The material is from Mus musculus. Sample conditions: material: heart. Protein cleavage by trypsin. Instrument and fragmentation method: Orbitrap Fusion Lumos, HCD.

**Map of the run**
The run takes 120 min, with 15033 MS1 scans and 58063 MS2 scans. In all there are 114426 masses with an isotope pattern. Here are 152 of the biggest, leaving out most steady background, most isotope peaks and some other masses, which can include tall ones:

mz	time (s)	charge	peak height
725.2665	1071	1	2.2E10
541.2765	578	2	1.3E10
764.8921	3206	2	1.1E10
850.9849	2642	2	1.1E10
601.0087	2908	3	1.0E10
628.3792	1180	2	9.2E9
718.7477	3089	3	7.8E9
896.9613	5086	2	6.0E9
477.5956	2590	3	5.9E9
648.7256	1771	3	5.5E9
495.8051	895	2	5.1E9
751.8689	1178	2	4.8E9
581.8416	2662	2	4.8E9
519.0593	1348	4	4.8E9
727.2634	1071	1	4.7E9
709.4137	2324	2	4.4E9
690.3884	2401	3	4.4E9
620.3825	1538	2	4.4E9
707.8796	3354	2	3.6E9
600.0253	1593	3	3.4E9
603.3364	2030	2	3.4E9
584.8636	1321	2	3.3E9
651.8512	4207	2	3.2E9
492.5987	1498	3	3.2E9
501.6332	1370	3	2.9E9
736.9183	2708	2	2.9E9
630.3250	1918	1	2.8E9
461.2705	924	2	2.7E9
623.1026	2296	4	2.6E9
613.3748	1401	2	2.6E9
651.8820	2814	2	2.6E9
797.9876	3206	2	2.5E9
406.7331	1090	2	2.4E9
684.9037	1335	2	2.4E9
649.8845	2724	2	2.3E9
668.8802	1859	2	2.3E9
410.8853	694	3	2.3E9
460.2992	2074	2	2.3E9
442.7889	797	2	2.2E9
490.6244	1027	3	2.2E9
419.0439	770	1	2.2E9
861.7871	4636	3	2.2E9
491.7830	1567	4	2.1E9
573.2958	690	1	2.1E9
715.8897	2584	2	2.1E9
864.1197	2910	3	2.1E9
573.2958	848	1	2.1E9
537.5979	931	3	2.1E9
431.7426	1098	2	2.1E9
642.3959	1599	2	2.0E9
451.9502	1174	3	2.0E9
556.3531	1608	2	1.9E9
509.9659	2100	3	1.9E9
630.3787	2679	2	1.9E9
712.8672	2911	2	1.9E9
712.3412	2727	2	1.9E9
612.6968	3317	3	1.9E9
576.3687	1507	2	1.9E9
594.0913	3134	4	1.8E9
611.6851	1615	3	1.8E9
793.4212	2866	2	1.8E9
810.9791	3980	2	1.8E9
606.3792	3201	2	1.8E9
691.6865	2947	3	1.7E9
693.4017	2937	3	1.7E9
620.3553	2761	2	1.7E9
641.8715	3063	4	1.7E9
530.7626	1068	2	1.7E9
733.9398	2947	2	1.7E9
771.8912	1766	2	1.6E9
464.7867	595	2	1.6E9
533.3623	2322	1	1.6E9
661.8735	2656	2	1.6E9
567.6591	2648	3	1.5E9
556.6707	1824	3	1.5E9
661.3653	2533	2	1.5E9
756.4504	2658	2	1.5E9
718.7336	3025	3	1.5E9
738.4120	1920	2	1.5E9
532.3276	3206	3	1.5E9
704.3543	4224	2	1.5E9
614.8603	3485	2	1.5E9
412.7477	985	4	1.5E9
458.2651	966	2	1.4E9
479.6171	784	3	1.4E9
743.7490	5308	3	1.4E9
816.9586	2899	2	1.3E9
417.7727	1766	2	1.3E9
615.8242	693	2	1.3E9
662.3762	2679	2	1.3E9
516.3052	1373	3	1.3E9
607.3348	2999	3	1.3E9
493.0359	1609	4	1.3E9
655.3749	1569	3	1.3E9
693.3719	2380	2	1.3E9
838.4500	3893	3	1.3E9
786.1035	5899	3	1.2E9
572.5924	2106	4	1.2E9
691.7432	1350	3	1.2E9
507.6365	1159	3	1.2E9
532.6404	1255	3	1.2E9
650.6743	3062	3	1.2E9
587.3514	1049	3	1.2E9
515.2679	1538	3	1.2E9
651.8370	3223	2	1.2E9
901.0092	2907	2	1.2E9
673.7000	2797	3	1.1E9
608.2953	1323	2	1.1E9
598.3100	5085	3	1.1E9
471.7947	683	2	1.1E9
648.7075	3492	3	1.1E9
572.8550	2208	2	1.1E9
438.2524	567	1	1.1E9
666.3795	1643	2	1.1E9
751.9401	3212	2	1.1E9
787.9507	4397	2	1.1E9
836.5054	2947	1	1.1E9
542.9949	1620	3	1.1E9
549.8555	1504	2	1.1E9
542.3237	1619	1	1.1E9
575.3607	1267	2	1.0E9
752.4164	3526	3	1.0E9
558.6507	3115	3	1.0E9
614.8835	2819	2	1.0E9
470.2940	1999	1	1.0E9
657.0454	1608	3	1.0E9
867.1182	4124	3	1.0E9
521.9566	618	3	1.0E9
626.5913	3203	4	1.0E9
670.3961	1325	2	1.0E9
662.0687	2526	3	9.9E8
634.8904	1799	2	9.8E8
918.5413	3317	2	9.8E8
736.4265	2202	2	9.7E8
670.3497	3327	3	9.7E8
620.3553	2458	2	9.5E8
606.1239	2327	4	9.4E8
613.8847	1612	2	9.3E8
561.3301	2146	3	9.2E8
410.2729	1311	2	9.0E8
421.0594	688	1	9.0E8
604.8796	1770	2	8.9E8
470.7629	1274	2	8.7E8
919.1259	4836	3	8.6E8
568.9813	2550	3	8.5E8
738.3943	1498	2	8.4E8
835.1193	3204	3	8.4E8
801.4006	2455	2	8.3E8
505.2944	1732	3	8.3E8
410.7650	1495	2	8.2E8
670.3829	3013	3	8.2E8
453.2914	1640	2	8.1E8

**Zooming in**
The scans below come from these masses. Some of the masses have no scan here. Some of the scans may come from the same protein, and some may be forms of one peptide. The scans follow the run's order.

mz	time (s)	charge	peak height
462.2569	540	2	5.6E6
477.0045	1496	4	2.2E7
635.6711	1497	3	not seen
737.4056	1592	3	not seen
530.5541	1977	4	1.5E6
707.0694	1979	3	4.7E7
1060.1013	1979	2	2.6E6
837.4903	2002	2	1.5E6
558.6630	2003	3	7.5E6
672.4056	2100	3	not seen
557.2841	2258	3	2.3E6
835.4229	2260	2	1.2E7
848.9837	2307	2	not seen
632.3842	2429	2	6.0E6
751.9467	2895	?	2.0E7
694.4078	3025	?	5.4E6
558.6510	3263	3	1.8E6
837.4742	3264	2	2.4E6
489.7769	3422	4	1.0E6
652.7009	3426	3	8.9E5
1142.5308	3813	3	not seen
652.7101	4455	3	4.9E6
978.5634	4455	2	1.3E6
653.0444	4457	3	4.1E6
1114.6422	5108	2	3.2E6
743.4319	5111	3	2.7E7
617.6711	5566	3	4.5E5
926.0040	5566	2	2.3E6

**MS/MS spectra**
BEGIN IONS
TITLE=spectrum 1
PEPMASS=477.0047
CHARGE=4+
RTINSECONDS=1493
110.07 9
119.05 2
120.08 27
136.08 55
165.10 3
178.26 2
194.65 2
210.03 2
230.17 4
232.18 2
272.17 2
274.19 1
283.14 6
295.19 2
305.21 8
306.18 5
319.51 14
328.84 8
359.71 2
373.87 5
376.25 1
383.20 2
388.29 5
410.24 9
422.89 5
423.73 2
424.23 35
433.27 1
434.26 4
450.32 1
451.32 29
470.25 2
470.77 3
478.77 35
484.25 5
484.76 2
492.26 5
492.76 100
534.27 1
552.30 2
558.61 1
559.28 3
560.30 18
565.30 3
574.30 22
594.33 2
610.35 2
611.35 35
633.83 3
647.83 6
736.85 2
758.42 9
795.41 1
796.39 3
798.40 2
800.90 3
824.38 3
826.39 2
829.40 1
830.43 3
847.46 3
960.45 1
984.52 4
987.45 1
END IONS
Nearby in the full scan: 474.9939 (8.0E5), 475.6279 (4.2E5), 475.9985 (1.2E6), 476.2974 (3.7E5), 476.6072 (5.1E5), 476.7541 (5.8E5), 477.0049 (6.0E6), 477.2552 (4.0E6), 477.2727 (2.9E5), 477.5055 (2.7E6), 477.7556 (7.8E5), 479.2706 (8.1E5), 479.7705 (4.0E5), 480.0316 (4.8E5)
Annotated peaks:
m/z 451.32: y1 +K[TMTpro]
m/z 611.35: y2 +C[Carbamidomethyl]
m/z 306.18: y2^2+
m/z 758.42: y3 +F
m/z 433.27: b1 +[TMTpro]-Q
m/z 295.19: b2^2+ +R
m/z 359.71: b3^2+ +E
m/z 847.46: b4 +E
m/z 424.23: b4^2+
m/z 984.52: b5 +H
m/z 492.76: b5^2+
m/z 328.84: b5^3+
m/z 574.30: b6^2+ +Y
m/z 383.20: b6^3+
m/z 647.83: b7^2+ +F
m/z 594.33: y2-NH3
m/z 830.43: b4-NH3
m/z 484.25: b5-NH3^2+
m/z 110.07: immonium H
m/z 120.08: immonium F
m/z 136.08: immonium Y
m/z 305.21: intact tag
Peptide candidates:
1) [TMTpro]-QREEHYFC[Carbamidomethyl]K[TMTpro] - near certain
Protein: ADP-ribose glycohydrolase MACROD1 (Macrod1, Q922B1)

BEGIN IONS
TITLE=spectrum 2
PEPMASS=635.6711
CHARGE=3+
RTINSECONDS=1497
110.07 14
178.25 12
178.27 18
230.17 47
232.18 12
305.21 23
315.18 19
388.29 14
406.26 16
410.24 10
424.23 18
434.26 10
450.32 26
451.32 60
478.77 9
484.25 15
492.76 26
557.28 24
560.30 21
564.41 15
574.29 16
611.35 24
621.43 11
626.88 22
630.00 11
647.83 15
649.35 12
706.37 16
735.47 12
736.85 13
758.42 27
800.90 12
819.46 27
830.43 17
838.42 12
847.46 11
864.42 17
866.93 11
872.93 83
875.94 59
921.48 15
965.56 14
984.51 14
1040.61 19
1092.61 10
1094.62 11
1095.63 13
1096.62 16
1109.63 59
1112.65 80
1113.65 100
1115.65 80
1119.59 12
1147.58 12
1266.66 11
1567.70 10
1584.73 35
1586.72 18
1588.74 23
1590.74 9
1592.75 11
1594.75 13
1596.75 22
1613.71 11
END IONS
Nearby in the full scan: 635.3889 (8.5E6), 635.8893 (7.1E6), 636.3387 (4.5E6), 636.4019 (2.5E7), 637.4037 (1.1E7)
Same neutral mass as scan 1, in a different charge state and at about the same time. Shared peaks include that scan's b4^2+, b5, b5^2+, b6^2+, b7^2+, y1, y2 and y3.
Annotated peaks:
m/z 451.32: y1 +K[TMTpro]
m/z 611.35: y2 +C[Carbamidomethyl]
m/z 758.42: y3 +F
m/z 921.48: y4 +Y
m/z 847.46: b4
m/z 424.23: b4^2+
m/z 984.51: b5 +H
m/z 492.76: b5^2+
m/z 1147.58: b6 +Y
m/z 574.29: b6^2+
m/z 647.83: b7^2+ +F
m/z 830.43: b4-NH3
m/z 484.25: b5-NH3^2+
m/z 1119.59: a6
m/z 630.00: precursor-NH3^3+
m/z 110.07: immonium H
m/z 305.21: intact tag
Peptide candidates:
1) [TMTpro]-QREEHYFC[Carbamidomethyl]K[TMTpro] - near certain
Protein: ADP-ribose glycohydrolase MACROD1 (Macrod1, Q922B1)

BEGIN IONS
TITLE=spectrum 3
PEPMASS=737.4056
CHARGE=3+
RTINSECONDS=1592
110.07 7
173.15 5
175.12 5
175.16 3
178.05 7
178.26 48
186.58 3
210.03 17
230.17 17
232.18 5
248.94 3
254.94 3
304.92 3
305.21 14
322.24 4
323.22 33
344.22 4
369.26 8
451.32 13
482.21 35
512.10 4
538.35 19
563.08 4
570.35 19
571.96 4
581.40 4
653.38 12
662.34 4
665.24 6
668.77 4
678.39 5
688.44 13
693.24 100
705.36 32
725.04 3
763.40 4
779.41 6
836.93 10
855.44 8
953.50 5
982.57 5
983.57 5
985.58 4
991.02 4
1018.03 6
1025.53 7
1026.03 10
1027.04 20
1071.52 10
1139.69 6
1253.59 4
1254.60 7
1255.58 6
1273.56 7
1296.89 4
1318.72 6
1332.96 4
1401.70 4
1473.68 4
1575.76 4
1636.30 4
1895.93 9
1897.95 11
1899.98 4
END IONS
Annotated peaks:
m/z 451.32: y1 +K[TMTpro]
m/z 538.35: y2 +S
m/z 653.38: y3 +D
m/z 855.44: y5 +SD
m/z 1071.52: y7 +SE
m/z 1273.56: y9 +SD
m/z 1473.68: y11 +SL
m/z 369.26: b1^2+ +[TMTpro]-K[TMTpro]
m/z 1139.69: b5
m/z 570.35: b5^2+
m/z 678.39: b7^2+ +SE
m/z 779.41: b9^2+ +SD
m/z 836.93: b10^2+ +D
m/z 305.21: intact tag
Peptide candidates:
1) [TMTpro]-K[TMTpro]SLSDSESDDSK[TMTpro] - near certain
Protein: Chromobox protein homolog 3 (Cbx3, P23198)

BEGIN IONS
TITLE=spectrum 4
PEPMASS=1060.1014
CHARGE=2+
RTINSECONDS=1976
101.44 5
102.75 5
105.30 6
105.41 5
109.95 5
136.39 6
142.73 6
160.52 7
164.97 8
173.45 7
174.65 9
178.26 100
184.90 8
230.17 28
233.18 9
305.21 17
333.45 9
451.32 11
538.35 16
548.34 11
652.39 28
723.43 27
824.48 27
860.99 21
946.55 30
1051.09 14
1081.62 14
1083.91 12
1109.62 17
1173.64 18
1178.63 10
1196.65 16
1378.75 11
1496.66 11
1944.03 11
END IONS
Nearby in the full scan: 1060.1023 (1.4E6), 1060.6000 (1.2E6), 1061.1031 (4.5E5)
Annotated peaks:
m/z 451.32: y1 +K[TMTpro]
m/z 538.35: y2 +S
m/z 652.39: y3 +N
m/z 723.43: y4 +A
m/z 824.48: y5 +T
m/z 1173.64: y8 +YSV
m/z 860.99: y10^2+ +K[TMTpro]D
m/z 946.55: b6
m/z 1109.62: b7 +Y
m/z 1196.65: b8 +S
m/z 1178.63: b8-H2O
m/z 1378.75: b10-H2O
m/z 1081.62: a7
m/z 1051.09: precursor-H2O^2+
m/z 548.34: DK[TMTpro] internal
m/z 305.21: intact tag
Peptide candidates:
1) IVADK[TMTpro]DYSVTANSK[TMTpro] - near certain
Protein: L-lactate dehydrogenase B chain (Ldhb, P16125)

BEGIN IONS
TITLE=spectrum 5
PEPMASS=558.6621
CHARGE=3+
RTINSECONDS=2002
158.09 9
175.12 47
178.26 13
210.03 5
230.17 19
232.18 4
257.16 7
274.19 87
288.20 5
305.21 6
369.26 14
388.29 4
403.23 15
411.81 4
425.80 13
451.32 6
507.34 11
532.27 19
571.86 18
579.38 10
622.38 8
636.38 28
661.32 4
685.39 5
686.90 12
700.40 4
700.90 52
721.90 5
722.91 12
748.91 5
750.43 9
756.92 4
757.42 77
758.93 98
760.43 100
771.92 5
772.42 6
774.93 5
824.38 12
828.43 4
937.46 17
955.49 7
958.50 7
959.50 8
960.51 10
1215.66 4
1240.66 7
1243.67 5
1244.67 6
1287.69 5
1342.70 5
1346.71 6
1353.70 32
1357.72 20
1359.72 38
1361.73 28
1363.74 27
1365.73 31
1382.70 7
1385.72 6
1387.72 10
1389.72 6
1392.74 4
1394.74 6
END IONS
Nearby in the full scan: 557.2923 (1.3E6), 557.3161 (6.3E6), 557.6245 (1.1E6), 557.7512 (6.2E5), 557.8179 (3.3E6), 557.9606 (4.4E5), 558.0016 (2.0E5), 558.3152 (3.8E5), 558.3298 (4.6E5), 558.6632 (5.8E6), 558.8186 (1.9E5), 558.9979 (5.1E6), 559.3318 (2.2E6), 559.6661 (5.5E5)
Annotated peaks:
m/z 175.12: y1 +R
m/z 274.19: y2 +V
m/z 403.23: y3 +E
m/z 532.27: y4 +E
m/z 661.32: y5 +E
m/z 824.38: y6 +Y
m/z 937.46: y7 +I
m/z 369.26: b1^2+ +[TMTpro]-K[TMTpro]
m/z 425.80: b2^2+ +I
m/z 507.34: b3^2+ +Y
m/z 571.86: b4^2+ +E
m/z 636.38: b5^2+ +E
m/z 700.90: b6^2+ +E
m/z 158.09: y1-NH3
m/z 257.16: y2-NH3
m/z 305.21: intact tag
Peptide candidates:
1) [TMTpro]-K[TMTpro]IYEEEVR - near certain
Protein: Glial fibrillary acidic protein (Gfap, P03995)

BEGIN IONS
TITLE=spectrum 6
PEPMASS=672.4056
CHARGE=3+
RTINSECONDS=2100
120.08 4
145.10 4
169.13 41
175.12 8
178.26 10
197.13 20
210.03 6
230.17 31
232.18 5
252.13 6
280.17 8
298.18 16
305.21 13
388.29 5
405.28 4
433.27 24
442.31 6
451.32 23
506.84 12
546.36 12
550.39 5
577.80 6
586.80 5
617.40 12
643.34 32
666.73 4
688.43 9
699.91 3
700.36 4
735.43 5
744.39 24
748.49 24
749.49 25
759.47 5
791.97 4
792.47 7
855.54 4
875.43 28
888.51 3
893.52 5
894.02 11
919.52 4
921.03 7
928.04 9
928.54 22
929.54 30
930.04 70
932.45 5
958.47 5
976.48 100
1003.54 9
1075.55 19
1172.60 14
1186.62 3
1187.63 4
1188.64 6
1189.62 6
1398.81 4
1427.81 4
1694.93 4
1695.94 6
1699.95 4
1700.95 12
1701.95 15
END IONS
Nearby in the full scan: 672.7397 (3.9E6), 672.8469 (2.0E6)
Annotated peaks:
m/z 451.32: y1 +K[TMTpro]
m/z 442.31: y2^2+ +K[TMTpro]
m/z 506.84: y3^2+ +E
m/z 1398.81: y7
m/z 699.91: y7^2+
m/z 735.43: y8^2+ +A
m/z 791.97: y9^2+ +L
m/z 433.27: b1 +[TMTpro]-Q
m/z 546.36: b2 +L
m/z 617.40: b3 +A
m/z 688.43: b4 +A
m/z 759.47: b5 +A
m/z 888.51: b6 +E
m/z 1003.54: b7 +D
m/z 405.28: a1
m/z 666.73: precursor-NH3^3+
m/z 305.21: intact tag
m/z 792.47: y9^2+ M+1
Peptide candidates:
1) [TMTpro]-QLAAAEDEK[TMTpro]K[TMTpro] - near certain
Protein: Protein bicaudal D homolog 2 (Bicd2, Q921C5) (or a close relative)

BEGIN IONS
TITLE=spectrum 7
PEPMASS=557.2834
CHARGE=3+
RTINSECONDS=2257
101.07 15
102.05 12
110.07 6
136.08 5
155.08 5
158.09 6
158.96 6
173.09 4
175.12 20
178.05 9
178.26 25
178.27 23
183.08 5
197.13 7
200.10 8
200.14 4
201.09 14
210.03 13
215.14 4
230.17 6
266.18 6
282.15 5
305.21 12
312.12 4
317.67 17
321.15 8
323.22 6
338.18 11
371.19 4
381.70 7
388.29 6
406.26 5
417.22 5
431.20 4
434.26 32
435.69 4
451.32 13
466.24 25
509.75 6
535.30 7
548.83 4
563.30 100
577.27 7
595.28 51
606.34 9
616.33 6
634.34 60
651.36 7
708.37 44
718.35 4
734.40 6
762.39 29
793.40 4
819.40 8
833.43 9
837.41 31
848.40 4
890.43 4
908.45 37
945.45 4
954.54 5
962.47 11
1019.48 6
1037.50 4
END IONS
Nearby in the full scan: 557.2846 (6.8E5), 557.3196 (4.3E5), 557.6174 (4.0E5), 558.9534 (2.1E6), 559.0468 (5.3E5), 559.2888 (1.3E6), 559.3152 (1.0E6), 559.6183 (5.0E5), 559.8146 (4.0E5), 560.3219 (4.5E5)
Annotated peaks:
m/z 175.12: y1 +R
m/z 338.18: y2 +Y
m/z 466.24: y3 +Q
m/z 595.28: y4 +E
m/z 708.37: y5 +I
m/z 837.41: y6 +E
m/z 908.45: y7 +A
m/z 434.26: b1 +[TMTpro]-E
m/z 563.30: b2 +E
m/z 634.34: b3 +A
m/z 762.39: b4 +Q
m/z 833.43: b5 +A
m/z 962.47: b6 +E
m/z 158.09: y1-NH3
m/z 321.15: y2-NH3
m/z 577.27: y4-H2O
m/z 819.40: y6-H2O
m/z 890.43: y7-H2O
m/z 1019.48: y8-NH3
m/z 509.75: y8-H2O^2+
m/z 616.33: b3-H2O
m/z 945.45: b6-NH3
m/z 406.26: a1
m/z 535.30: a2
m/z 606.34: a3
m/z 734.40: a4
m/z 173.09: EA-CO internal
m/z 183.08: EA-H2O internal
m/z 200.10: AQ internal
m/z 201.09: EA internal
m/z 371.19: IEQ internal
m/z 101.07: immonium Q
m/z 102.05: immonium E
m/z 136.08: immonium Y
m/z 305.21: intact tag
Peptide candidates:
1) [TMTpro]-EEAQAEIEQYR - near certain
Protein: V-type proton ATPase subunit G 1 (Atp6v1g1, Q9CR51)

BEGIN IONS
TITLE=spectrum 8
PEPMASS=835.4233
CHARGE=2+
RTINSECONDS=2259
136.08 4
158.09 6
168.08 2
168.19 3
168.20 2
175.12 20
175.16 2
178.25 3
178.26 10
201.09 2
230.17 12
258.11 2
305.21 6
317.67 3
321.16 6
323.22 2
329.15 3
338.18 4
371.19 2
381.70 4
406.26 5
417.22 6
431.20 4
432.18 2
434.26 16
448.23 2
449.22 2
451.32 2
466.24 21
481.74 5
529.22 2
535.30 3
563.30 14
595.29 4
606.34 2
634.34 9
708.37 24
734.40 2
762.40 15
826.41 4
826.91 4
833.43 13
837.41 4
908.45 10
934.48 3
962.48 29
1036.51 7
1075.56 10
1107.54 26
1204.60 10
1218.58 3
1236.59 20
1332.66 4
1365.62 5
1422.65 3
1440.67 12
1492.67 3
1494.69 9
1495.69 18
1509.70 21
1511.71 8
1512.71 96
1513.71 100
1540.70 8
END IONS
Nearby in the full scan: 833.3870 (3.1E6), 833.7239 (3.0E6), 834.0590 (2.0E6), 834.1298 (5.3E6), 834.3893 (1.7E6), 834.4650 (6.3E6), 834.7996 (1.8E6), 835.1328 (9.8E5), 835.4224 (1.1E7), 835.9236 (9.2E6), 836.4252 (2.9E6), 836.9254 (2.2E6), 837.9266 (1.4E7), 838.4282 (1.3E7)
The same neutral mass as scan 7, at another charge and at about the same time. Recurring here: scan 7's b6, y1, y2, y3, y4, y5, y6 and y7.
Annotated peaks:
m/z 175.12: y1 +R
m/z 338.18: y2 +Y
m/z 466.24: y3 +Q
m/z 595.29: y4 +E
m/z 708.37: y5 +I
m/z 837.41: y6 +E
m/z 908.45: y7 +A
m/z 1036.51: y8 +Q
m/z 1107.54: y9 +A
m/z 1236.59: y10 +E
m/z 434.26: b1 +[TMTpro]-E
m/z 563.30: b2 +E
m/z 634.34: b3 +A
m/z 762.40: b4 +Q
m/z 833.43: b5 +A
m/z 962.48: b6 +E
m/z 1075.56: b7 +I
m/z 1204.60: b8 +E
m/z 1332.66: b9 +Q
m/z 158.09: y1-NH3
m/z 321.16: y2-NH3
m/z 448.23: y3-H2O
m/z 449.22: y3-NH3
m/z 1218.58: y10-H2O
m/z 406.26: a1
m/z 535.30: a2
m/z 606.34: a3
m/z 734.40: a4
m/z 934.48: a6
m/z 826.41: precursor-H2O^2+
m/z 826.91: precursor-NH3^2+
m/z 201.09: EA internal
m/z 258.11: EQ internal
m/z 329.15: EAQ internal
m/z 371.19: IEQ internal
m/z 136.08: immonium Y
m/z 305.21: intact tag
Peptide candidates:
1) [TMTpro]-EEAQAEIEQYR - near certain
Protein: V-type proton ATPase subunit G 1 (Atp6v1g1, Q9CR51)

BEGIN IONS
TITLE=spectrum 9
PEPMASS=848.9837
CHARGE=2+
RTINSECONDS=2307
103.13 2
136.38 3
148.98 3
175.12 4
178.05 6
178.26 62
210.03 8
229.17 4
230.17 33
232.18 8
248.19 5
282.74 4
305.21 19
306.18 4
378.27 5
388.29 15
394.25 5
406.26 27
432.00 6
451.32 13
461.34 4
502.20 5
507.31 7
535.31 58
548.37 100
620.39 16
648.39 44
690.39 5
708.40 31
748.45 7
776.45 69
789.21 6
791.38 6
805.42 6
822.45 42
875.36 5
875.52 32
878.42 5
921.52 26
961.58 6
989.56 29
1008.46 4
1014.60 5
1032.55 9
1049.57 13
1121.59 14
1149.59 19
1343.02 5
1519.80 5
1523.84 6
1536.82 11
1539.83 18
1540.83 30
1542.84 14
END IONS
Annotated peaks:
m/z 451.32: y1 +K[TMTpro]
m/z 548.37: y2 +P
m/z 708.40: y3 +C[Carbamidomethyl]
m/z 822.45: y4 +N
m/z 921.52: y5 +V
m/z 1049.57: y6 +Q
m/z 406.26: b1 +[TMTpro]-T
m/z 535.31: b2 +E
m/z 648.39: b3 +I
m/z 776.45: b4 +Q
m/z 875.52: b5 +V
m/z 989.56: b6 +N
m/z 1149.59: b7 +C[Carbamidomethyl]
m/z 690.39: y3-H2O
m/z 805.42: y4-NH3
m/z 1032.55: y6-NH3
m/z 378.27: a1
m/z 507.31: a2
m/z 620.39: a3
m/z 748.45: a4
m/z 1121.59: a7
m/z 502.20: QVNC[Carbamidomethyl] internal
m/z 305.21: intact tag
Peptide candidates:
1) [TMTpro]-TEIQVNC[Carbamidomethyl]PK[TMTpro] - near certain
Protein: Synaptophysin-like protein 1 (Sypl1, O09117)

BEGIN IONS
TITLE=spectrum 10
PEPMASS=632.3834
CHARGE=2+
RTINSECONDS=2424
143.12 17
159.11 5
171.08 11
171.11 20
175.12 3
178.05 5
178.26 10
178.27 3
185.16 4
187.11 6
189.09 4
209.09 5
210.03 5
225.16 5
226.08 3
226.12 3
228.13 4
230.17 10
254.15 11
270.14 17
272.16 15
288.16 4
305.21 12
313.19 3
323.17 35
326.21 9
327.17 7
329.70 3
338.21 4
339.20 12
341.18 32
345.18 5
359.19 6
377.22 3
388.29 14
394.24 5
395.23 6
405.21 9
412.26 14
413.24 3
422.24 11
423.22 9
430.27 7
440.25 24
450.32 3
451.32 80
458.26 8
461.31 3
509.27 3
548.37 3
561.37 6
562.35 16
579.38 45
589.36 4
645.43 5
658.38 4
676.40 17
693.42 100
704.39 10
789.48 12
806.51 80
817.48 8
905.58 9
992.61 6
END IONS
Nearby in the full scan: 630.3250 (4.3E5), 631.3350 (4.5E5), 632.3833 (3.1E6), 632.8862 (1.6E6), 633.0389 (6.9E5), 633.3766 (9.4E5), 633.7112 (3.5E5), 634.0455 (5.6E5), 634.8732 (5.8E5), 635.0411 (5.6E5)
Annotated peaks:
m/z 451.32: y1 +K[TMTpro]
m/z 579.38: y2 +Q
m/z 693.42: y3 +N
m/z 806.51: y4 +I
m/z 905.58: y5 +V
m/z 992.61: y6 +S
m/z 171.11: b2 +GL
m/z 272.16: b3 +T
m/z 359.19: b4 +S
m/z 458.26: b5 +V
m/z 561.37: y2-H2O
m/z 562.35: y2-NH3
m/z 676.40: y3-NH3
m/z 789.48: y4-NH3
m/z 254.15: b3-H2O
m/z 341.18: b4-H2O
m/z 440.25: b5-H2O
m/z 143.12: a2
m/z 430.27: a5
m/z 159.11: SV-CO internal
m/z 171.08: TS-H2O internal
m/z 187.11: SV internal
m/z 189.09: TS internal
m/z 228.13: IN internal
m/z 270.14: TSV-H2O internal
m/z 288.16: TSV internal
m/z 305.21: intact tag
Peptide candidates:
1) GLTSVINQK[TMTpro] - near certain
Protein: L-lactate dehydrogenase B chain (Ldhb, P16125)

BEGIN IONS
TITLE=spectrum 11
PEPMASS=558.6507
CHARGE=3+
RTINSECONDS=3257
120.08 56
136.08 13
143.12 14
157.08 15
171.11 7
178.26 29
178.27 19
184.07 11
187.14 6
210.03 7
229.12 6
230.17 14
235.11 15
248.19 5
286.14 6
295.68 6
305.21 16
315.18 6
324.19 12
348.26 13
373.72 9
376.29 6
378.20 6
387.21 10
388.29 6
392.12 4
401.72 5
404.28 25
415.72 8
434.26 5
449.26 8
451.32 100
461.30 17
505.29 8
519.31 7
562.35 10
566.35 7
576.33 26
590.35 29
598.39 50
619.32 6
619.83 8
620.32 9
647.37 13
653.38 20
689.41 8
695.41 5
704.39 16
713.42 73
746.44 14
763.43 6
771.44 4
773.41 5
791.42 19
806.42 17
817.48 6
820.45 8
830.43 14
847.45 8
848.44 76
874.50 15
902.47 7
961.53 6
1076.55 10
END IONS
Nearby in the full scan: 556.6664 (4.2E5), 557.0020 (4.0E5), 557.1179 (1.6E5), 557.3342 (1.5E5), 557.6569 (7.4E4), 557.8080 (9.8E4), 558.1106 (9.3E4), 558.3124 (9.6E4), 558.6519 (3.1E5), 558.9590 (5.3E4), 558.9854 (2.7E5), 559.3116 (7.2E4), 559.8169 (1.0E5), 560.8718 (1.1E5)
Annotated peaks:
m/z 451.32: y1 +K[TMTpro]
m/z 598.39: y2 +F
m/z 713.42: y3 +D
m/z 404.28: b1 +[TMTpro]-V
m/z 461.30: b2 +G
m/z 590.35: b3 +E
m/z 647.37: b4 +G
m/z 704.39: b5 +G
m/z 791.42: b6 +S
m/z 848.44: b7 +G
m/z 961.53: b8 +I
m/z 1076.55: b9 +D
m/z 695.41: y3-H2O
m/z 773.41: b6-H2O
m/z 830.43: b7-H2O
m/z 376.29: a1
m/z 562.35: a3
m/z 763.43: a6
m/z 820.45: a7
m/z 143.12: GI-CO internal
m/z 171.11: GI internal
m/z 229.12: ID internal
m/z 286.14: GID internal
m/z 120.08: immonium F
m/z 305.21: intact tag
Peptide candidates:
1) [TMTpro]-VGEGGSGIDFK[TMTpro] - near certain
Protein: E3 ubiquitin-protein ligase HUWE1 (Huwe1, Q7TMY8)

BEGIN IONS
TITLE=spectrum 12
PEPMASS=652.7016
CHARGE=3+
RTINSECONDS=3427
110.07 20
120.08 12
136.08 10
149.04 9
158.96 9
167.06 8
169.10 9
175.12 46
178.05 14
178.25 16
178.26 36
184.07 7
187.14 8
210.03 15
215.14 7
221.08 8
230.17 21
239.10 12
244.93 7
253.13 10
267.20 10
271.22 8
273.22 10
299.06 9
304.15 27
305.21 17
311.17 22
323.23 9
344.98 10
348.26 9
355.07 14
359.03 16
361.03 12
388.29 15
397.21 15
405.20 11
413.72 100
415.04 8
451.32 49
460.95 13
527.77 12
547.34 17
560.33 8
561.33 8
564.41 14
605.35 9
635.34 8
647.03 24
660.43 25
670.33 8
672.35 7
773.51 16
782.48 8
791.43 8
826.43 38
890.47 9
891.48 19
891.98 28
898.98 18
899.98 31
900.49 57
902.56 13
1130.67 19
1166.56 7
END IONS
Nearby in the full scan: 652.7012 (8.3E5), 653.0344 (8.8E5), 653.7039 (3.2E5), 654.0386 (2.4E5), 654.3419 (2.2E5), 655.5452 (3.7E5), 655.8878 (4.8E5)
Annotated peaks:
m/z 175.12: y1 +R
m/z 560.33: y4 +QTR
m/z 826.43: y6 +HE
m/z 413.72: y6^2+
m/z 527.77: y8^2+ +LD
m/z 547.34: b2 +[TMTpro]-LE
m/z 660.43: b3 +L
m/z 773.51: b4 +L
m/z 902.56: b5 +E
m/z 1130.67: b7 +LD
m/z 891.48: b12^2+
m/z 672.35: y5-NH3
m/z 405.20: y6-NH3^2+
m/z 1166.56: y9-NH3
m/z 647.03: precursor-NH3^3+
m/z 110.07: immonium H
m/z 305.21: intact tag
m/z 891.98: b12^2+ M+1
Peptide candidates:
1) [TMTpro]-LELLELDHEQTRR - near certain
Protein: Protein bicaudal D homolog 2 (Bicd2, Q921C5)

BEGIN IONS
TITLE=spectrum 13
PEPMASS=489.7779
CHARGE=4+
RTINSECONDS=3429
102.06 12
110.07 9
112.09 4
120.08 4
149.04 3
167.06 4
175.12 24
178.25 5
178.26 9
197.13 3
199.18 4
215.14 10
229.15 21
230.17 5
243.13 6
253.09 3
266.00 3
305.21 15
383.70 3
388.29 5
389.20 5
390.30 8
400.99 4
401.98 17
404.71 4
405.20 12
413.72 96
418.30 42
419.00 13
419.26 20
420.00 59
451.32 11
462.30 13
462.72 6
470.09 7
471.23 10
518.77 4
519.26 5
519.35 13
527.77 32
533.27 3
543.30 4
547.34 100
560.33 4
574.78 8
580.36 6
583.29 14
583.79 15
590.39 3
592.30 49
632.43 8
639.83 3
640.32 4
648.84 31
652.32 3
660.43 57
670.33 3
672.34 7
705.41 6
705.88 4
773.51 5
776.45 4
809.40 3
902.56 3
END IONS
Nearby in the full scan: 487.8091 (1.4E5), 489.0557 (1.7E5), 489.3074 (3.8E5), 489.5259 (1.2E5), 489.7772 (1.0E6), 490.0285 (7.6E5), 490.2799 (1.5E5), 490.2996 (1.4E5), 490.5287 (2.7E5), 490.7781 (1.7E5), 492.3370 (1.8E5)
Same neutral mass as scan 12, at another charge and at about the same time. Shared peaks include that scan's b2, b3, b4, b5, y1, y4, y6^2+ and y8^2+.
Annotated peaks:
m/z 175.12: y1 +R
m/z 560.33: y4 +QTR
m/z 413.72: y6^2+ +HE
m/z 471.23: y7^2+ +D
m/z 527.77: y8^2+ +L
m/z 592.30: y9^2+ +E
m/z 648.84: y10^2+ +L
m/z 418.30: b1 +[TMTpro]-L
m/z 547.34: b2 +E
m/z 660.43: b3 +L
m/z 773.51: b4 +L
m/z 902.56: b5 +E
m/z 543.30: y4-NH3
m/z 672.34: y5-NH3
m/z 809.40: y6-NH3
m/z 404.71: y6-H2O^2+
m/z 405.20: y6-NH3^2+
m/z 462.72: y7-NH3^2+
m/z 518.77: y8-H2O^2+
m/z 519.26: y8-NH3^2+
m/z 583.29: y9-H2O^2+
m/z 639.83: y10-H2O^2+
m/z 640.32: y10-NH3^2+
m/z 390.30: a1
m/z 519.35: a2
m/z 632.43: a3
m/z 215.14: EL-CO internal
m/z 243.13: EL internal
m/z 253.09: DH internal
m/z 102.06: immonium E
m/z 110.07: immonium H
m/z 112.09: immonium R-NH3
m/z 305.21: intact tag
m/z 583.79: y9-H2O^2+ M+1
Peptide candidates:
1) [TMTpro]-LELLELDHEQTRR - near certain
Protein: Protein bicaudal D homolog 2 (Bicd2, Q921C5)

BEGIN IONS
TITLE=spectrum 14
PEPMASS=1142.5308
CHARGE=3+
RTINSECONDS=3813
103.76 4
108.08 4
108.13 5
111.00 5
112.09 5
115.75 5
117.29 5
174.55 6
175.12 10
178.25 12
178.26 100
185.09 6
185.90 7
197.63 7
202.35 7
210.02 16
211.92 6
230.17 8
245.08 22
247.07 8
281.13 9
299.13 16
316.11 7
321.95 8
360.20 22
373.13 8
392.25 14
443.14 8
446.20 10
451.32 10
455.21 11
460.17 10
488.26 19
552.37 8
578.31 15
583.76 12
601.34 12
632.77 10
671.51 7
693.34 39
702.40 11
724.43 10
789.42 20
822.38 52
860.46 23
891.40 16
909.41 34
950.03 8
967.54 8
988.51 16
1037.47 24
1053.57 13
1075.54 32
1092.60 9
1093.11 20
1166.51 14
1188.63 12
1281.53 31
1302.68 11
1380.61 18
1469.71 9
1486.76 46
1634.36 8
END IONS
Annotated peaks:
m/z 175.12: y1 +R
m/z 360.20: y3 +AN
m/z 488.26: y4 +Q
m/z 601.34: y5 +L
m/z 702.40: y6 +T
m/z 789.42: y7 +S
m/z 860.46: y8 +A
m/z 988.51: y9 +Q
m/z 1075.54: y10 +S
m/z 1188.63: y11 +L
m/z 1302.68: y12 +N
m/z 1486.76: y14 +PS
m/z 392.25: b1 +[TMTpro]-S
m/z 578.31: b3 +GE
m/z 693.34: b4 +D
m/z 822.38: b5 +E
m/z 909.41: b6 +S
m/z 1037.47: b7 +Q
m/z 1166.51: b8 +E
m/z 1281.53: b9 +D
m/z 1380.61: b10 +V
m/z 891.40: b6-H2O
m/z 185.09: PS internal
m/z 245.08: ED internal
m/z 247.07: MD internal
m/z 281.13: PSN-H2O internal
m/z 299.13: PSN internal
m/z 316.11: DEA internal
m/z 373.13: QED internal
m/z 460.17: DESQ internal
m/z 112.09: immonium R-NH3
Peptide candidates:
1) [TMTpro]-SGEDESQEDVLMDEAPSNLSQASTLQANR - very likely
Protein: E3 ubiquitin-protein ligase HUWE1 (Huwe1, Q7TMY8)

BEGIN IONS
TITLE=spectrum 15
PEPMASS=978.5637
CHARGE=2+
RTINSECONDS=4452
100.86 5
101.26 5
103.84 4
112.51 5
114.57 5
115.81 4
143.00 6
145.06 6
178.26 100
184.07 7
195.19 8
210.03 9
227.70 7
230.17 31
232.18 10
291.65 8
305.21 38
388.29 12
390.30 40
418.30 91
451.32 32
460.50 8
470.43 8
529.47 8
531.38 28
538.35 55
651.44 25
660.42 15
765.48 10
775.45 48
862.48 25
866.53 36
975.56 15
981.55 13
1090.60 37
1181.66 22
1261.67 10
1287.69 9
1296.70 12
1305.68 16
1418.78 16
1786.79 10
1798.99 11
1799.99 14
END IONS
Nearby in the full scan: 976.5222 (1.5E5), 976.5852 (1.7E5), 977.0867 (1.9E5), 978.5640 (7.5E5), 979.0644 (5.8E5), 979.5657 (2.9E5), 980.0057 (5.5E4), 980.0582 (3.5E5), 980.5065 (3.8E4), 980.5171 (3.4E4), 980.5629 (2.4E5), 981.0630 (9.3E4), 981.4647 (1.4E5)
Annotated peaks:
m/z 451.32: y1 +K[TMTpro]
m/z 538.35: y2 +S
m/z 651.44: y3 +L
m/z 765.48: y4 +N
m/z 866.53: y5 +T
m/z 981.55: y6 +D
m/z 1181.66: y8 +SL
m/z 1296.70: y9 +D
m/z 418.30: b1 +[TMTpro]-I
m/z 531.38: b2 +L
m/z 660.42: b3 +E
m/z 775.45: b4 +D
m/z 862.48: b5 +S
m/z 975.56: b6 +L
m/z 1090.60: b7 +D
m/z 1305.68: b9 +TN
m/z 1418.78: b10 +L
m/z 1287.69: b9-H2O
m/z 390.30: a1
m/z 305.21: intact tag
Peptide candidates:
1) [TMTpro]-ILEDSLDTNLSK[TMTpro] - near certain
Protein: Pentatricopeptide repeat-containing protein 2, mitochondrial (Ptcd2, Q8R3K3)

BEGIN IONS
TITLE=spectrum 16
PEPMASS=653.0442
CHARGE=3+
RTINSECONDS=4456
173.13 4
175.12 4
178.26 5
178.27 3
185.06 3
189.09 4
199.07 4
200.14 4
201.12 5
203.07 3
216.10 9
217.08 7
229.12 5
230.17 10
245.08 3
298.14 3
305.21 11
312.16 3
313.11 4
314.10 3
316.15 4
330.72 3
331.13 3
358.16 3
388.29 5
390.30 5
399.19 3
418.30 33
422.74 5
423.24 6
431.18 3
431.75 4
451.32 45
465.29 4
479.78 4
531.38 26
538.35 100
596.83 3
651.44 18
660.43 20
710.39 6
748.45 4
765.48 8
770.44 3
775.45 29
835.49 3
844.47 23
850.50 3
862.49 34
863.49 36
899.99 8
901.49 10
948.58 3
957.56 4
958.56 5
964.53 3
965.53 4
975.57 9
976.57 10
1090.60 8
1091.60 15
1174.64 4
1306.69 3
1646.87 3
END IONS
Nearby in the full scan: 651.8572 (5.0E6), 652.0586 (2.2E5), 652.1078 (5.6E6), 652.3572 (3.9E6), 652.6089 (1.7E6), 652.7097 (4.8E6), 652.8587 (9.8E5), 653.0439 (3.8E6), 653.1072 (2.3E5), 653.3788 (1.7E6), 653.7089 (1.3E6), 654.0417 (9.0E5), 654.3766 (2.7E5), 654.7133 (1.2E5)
Annotated peaks:
m/z 451.32: y1 +K[TMTpro]
m/z 538.35: y2 +S
m/z 651.44: y3 +L
m/z 765.48: y4 +N
m/z 418.30: b1 +[TMTpro]-I
m/z 531.38: b2 +L
m/z 660.43: b3 +E
m/z 775.45: b4 +D
m/z 862.49: b5 +S
m/z 975.57: b6 +L
m/z 1090.60: b7 +D
m/z 748.45: y4-NH3
m/z 964.53: y6-NH3
m/z 844.47: b5-H2O
m/z 957.56: b6-H2O
m/z 390.30: a1
m/z 173.13: SL-CO internal
m/z 185.06: DS-H2O internal
m/z 189.09: DT-CO internal
m/z 199.07: DT-H2O internal
m/z 201.12: SL internal
m/z 203.07: DS internal
m/z 216.10: TN internal
m/z 217.08: DT internal
m/z 229.12: LD internal
m/z 245.08: ED internal
m/z 298.14: DSL-H2O internal
m/z 313.11: DTN-H2O internal
m/z 316.15: DSL internal
m/z 331.13: DTN internal
m/z 358.16: LED internal
m/z 431.18: DSLD internal
m/z 305.21: intact tag
m/z 863.49: b5 M+1
m/z 958.56: b6-H2O M+1
m/z 965.53: y6-NH3 M+1
m/z 976.57: b6 M+1
m/z 1091.60: b7 M+1
Peptide candidates:
1) [TMTpro]-ILEDSLDTNLSK[TMTpro] via the M+1 peak - near certain
Protein: Pentatricopeptide repeat-containing protein 2, mitochondrial (Ptcd2, Q8R3K3)

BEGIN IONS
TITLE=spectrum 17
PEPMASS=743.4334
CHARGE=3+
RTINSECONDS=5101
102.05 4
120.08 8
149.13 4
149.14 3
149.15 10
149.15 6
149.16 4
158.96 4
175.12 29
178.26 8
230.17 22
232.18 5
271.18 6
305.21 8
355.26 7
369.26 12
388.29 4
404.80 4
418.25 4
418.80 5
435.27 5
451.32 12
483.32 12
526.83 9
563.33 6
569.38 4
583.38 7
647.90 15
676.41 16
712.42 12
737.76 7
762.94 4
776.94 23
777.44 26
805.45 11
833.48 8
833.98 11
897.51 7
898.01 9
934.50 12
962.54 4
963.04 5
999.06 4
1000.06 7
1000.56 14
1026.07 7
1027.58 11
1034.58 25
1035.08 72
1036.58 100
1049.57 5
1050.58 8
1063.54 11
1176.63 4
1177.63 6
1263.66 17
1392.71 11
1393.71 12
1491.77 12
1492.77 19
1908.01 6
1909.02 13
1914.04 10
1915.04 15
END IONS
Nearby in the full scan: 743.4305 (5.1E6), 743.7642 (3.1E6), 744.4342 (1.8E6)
Annotated peaks:
m/z 175.12: y1 +R
m/z 435.27: y3 +FL
m/z 563.33: y4 +Q
m/z 676.41: y5 +I
m/z 805.45: y6 +E
m/z 934.50: y7 +E
m/z 1063.54: y8 +E
m/z 1176.63: y9 +L
m/z 1263.66: y10 +S
m/z 1392.71: y11 +E
m/z 1491.77: y12 +V
m/z 369.26: b1^2+ +[TMTpro]-K[TMTpro]
m/z 418.80: b2^2+ +V
m/z 483.32: b3^2+ +E
m/z 526.83: b4^2+ +S
m/z 583.38: b5^2+ +L
m/z 647.90: b6^2+ +E
m/z 712.42: b7^2+ +E
m/z 776.94: b8^2+ +E
m/z 833.48: b9^2+ +I
m/z 897.51: b10^2+ +Q
m/z 271.18: y2-NH3
m/z 418.25: y3-NH3
m/z 962.54: b11-NH3^2+
m/z 737.76: precursor-NH3^3+
m/z 102.05: immonium E
m/z 120.08: immonium F
m/z 305.21: intact tag
m/z 777.44: b8^2+ M+1
m/z 833.98: b9^2+ M+1
m/z 898.01: b10^2+ M+1
m/z 963.04: b11-NH3^2+ M+1
m/z 1393.71: y11 M+1
m/z 1492.77: y12 M+1
Peptide candidates:
1) [TMTpro]-K[TMTpro]VESLEEEIQFLR - near certain
Protein: Glial fibrillary acidic protein (Gfap, P03995)

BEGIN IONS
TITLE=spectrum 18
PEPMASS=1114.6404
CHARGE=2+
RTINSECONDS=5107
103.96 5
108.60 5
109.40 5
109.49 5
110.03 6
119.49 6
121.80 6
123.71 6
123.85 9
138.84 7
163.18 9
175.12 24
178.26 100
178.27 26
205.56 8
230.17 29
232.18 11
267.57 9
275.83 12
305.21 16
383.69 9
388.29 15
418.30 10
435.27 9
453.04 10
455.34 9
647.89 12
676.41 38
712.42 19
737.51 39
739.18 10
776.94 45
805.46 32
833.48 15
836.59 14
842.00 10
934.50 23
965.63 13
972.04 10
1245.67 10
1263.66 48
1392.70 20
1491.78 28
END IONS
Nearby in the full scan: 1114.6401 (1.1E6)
The same neutral mass as scan 17, in a different charge state and at about the same time. The peaks in common include scan 17's y1, y3, y5, y6, y7, y10, y11 and y12.
Annotated peaks:
m/z 175.12: y1 +R
m/z 435.27: y3 +FL
m/z 676.41: y5 +IQ
m/z 805.46: y6 +E
m/z 934.50: y7 +E
m/z 1263.66: y10 +SLE
m/z 1392.70: y11 +E
m/z 1491.78: y12 +V
m/z 737.51: b1 +[TMTpro]-K[TMTpro]
m/z 836.59: b2 +V
m/z 965.63: b3 +E
m/z 647.89: b6^2+ +SLE
m/z 712.42: b7^2+ +E
m/z 776.94: b8^2+ +E
m/z 833.48: b9^2+ +I
m/z 1245.67: y10-H2O
m/z 305.21: intact tag
Peptide candidates:
1) [TMTpro]-K[TMTpro]VESLEEEIQFLR - near certain
Protein: Glial fibrillary acidic protein (Gfap, P03995)

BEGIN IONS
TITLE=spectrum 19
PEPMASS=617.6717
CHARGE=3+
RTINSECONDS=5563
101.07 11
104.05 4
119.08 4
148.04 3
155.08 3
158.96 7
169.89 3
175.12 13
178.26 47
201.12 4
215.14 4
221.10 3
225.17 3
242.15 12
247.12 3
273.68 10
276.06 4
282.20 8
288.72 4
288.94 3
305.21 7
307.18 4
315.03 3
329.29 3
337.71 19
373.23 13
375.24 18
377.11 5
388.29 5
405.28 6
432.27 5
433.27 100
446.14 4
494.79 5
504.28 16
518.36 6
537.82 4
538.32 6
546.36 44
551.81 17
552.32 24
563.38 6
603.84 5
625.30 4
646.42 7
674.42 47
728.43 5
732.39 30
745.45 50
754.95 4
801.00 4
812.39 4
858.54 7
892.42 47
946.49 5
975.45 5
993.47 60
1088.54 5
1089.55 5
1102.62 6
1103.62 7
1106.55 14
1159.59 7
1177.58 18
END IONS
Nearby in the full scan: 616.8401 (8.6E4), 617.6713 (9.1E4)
Annotated peaks:
m/z 175.12: y1 +R
m/z 375.24: y3 +SL
m/z 504.28: y4 +E
m/z 732.39: y6 +DL
m/z 892.42: y7 +C[Carbamidomethyl]
m/z 993.47: y8 +T
m/z 1106.55: y9 +L
m/z 1177.58: y10 +A
m/z 433.27: b1 +[TMTpro]-Q
m/z 546.36: b2 +L
m/z 674.42: b3 +Q
m/z 745.45: b4 +A
m/z 858.54: b5 +L
m/z 975.45: y8-H2O
m/z 1088.54: y9-H2O
m/z 1159.59: y10-H2O
m/z 728.43: b4-NH3
m/z 405.28: a1
m/z 518.36: a2
m/z 646.42: a3
m/z 201.12: SL internal
m/z 215.14: LT internal
m/z 242.15: LQ internal
m/z 276.06: C[Carbamidomethyl]D internal
m/z 377.11: TC[Carbamidomethyl]D internal
m/z 101.07: immonium Q
m/z 305.21: intact tag
m/z 1089.55: y9-H2O M+1
Peptide candidates:
1) [TMTpro]-QLQALTC[Carbamidomethyl]DLESLR - near certain
Protein: Glial fibrillary acidic protein (Gfap, P03995)

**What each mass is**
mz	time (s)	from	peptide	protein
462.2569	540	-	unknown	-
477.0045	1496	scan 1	[TMTpro]-QREEHYFC[Carbamidomethyl]K[TMTpro]	Macrod1
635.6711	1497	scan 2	[TMTpro]-QREEHYFC[Carbamidomethyl]K[TMTpro]	Macrod1
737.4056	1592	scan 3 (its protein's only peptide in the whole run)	[TMTpro]-K[TMTpro]SLSDSESDDSK[TMTpro]	Cbx3 (rests on one peptide)
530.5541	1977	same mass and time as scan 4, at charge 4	IVADK[TMTpro]DYSVTANSK[TMTpro]	Ldhb
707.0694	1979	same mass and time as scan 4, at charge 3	IVADK[TMTpro]DYSVTANSK[TMTpro]	Ldhb
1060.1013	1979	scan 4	IVADK[TMTpro]DYSVTANSK[TMTpro]	Ldhb
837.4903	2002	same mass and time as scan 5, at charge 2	[TMTpro]-K[TMTpro]IYEEEVR	Gfap
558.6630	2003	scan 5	[TMTpro]-K[TMTpro]IYEEEVR	Gfap
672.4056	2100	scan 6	[TMTpro]-QLAAAEDEK[TMTpro]K[TMTpro]	Bicd2 (or a close relative)
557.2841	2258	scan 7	[TMTpro]-EEAQAEIEQYR	Atp6v1g1
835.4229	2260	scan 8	[TMTpro]-EEAQAEIEQYR	Atp6v1g1
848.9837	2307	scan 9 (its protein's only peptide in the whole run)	[TMTpro]-TEIQVNC[Carbamidomethyl]PK[TMTpro]	Sypl1 (rests on one peptide)
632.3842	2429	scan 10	GLTSVINQK[TMTpro]	Ldhb
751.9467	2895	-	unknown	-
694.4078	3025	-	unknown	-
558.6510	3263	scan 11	[TMTpro]-VGEGGSGIDFK[TMTpro]	Huwe1
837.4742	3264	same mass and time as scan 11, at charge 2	[TMTpro]-VGEGGSGIDFK[TMTpro]	Huwe1
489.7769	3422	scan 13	[TMTpro]-LELLELDHEQTRR	Bicd2
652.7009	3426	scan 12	[TMTpro]-LELLELDHEQTRR	Bicd2
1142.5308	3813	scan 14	[TMTpro]-SGEDESQEDVLMDEAPSNLSQASTLQANR	Huwe1
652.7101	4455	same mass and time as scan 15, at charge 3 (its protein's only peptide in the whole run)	[TMTpro]-ILEDSLDTNLSK[TMTpro]	Ptcd2 (rests on one peptide)
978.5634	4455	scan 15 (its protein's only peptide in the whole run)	[TMTpro]-ILEDSLDTNLSK[TMTpro]	Ptcd2 (rests on one peptide)
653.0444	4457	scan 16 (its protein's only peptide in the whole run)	[TMTpro]-ILEDSLDTNLSK[TMTpro] via the M+1 peak	Ptcd2 (rests on one peptide)
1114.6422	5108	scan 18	[TMTpro]-K[TMTpro]VESLEEEIQFLR	Gfap
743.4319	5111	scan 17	[TMTpro]-K[TMTpro]VESLEEEIQFLR	Gfap
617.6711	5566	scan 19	[TMTpro]-QLQALTC[Carbamidomethyl]DLESLR	Gfap
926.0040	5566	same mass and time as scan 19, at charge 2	[TMTpro]-QLQALTC[Carbamidomethyl]DLESLR	Gfap

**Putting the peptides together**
- Scans 4 and 10: 2 peptides of L-lactate dehydrogenase B chain (Ldhb, P16125). These scans cover residues 78-91 and 300-308 of its 334 residues.
- Scans 5, 17, 18 and 19: 3 peptides of Glial fibrillary acidic protein (Gfap, P03995). These scans cover residues 186-206 and 285-297 of its 430 residues.
- Scans 6, 12 and 13: 2 peptides of Protein bicaudal D homolog 2 (Bicd2, Q921C5). These scans cover residues 763-772 and 792-804 of its 820 residues. 1 of the peptides could also come from a close relative.
- Scans 11 and 14: 2 peptides of E3 ubiquitin-protein ligase HUWE1 (Huwe1, Q7TMY8). These scans cover residues 2372-2400 and 3561-3571 of its 4377 residues.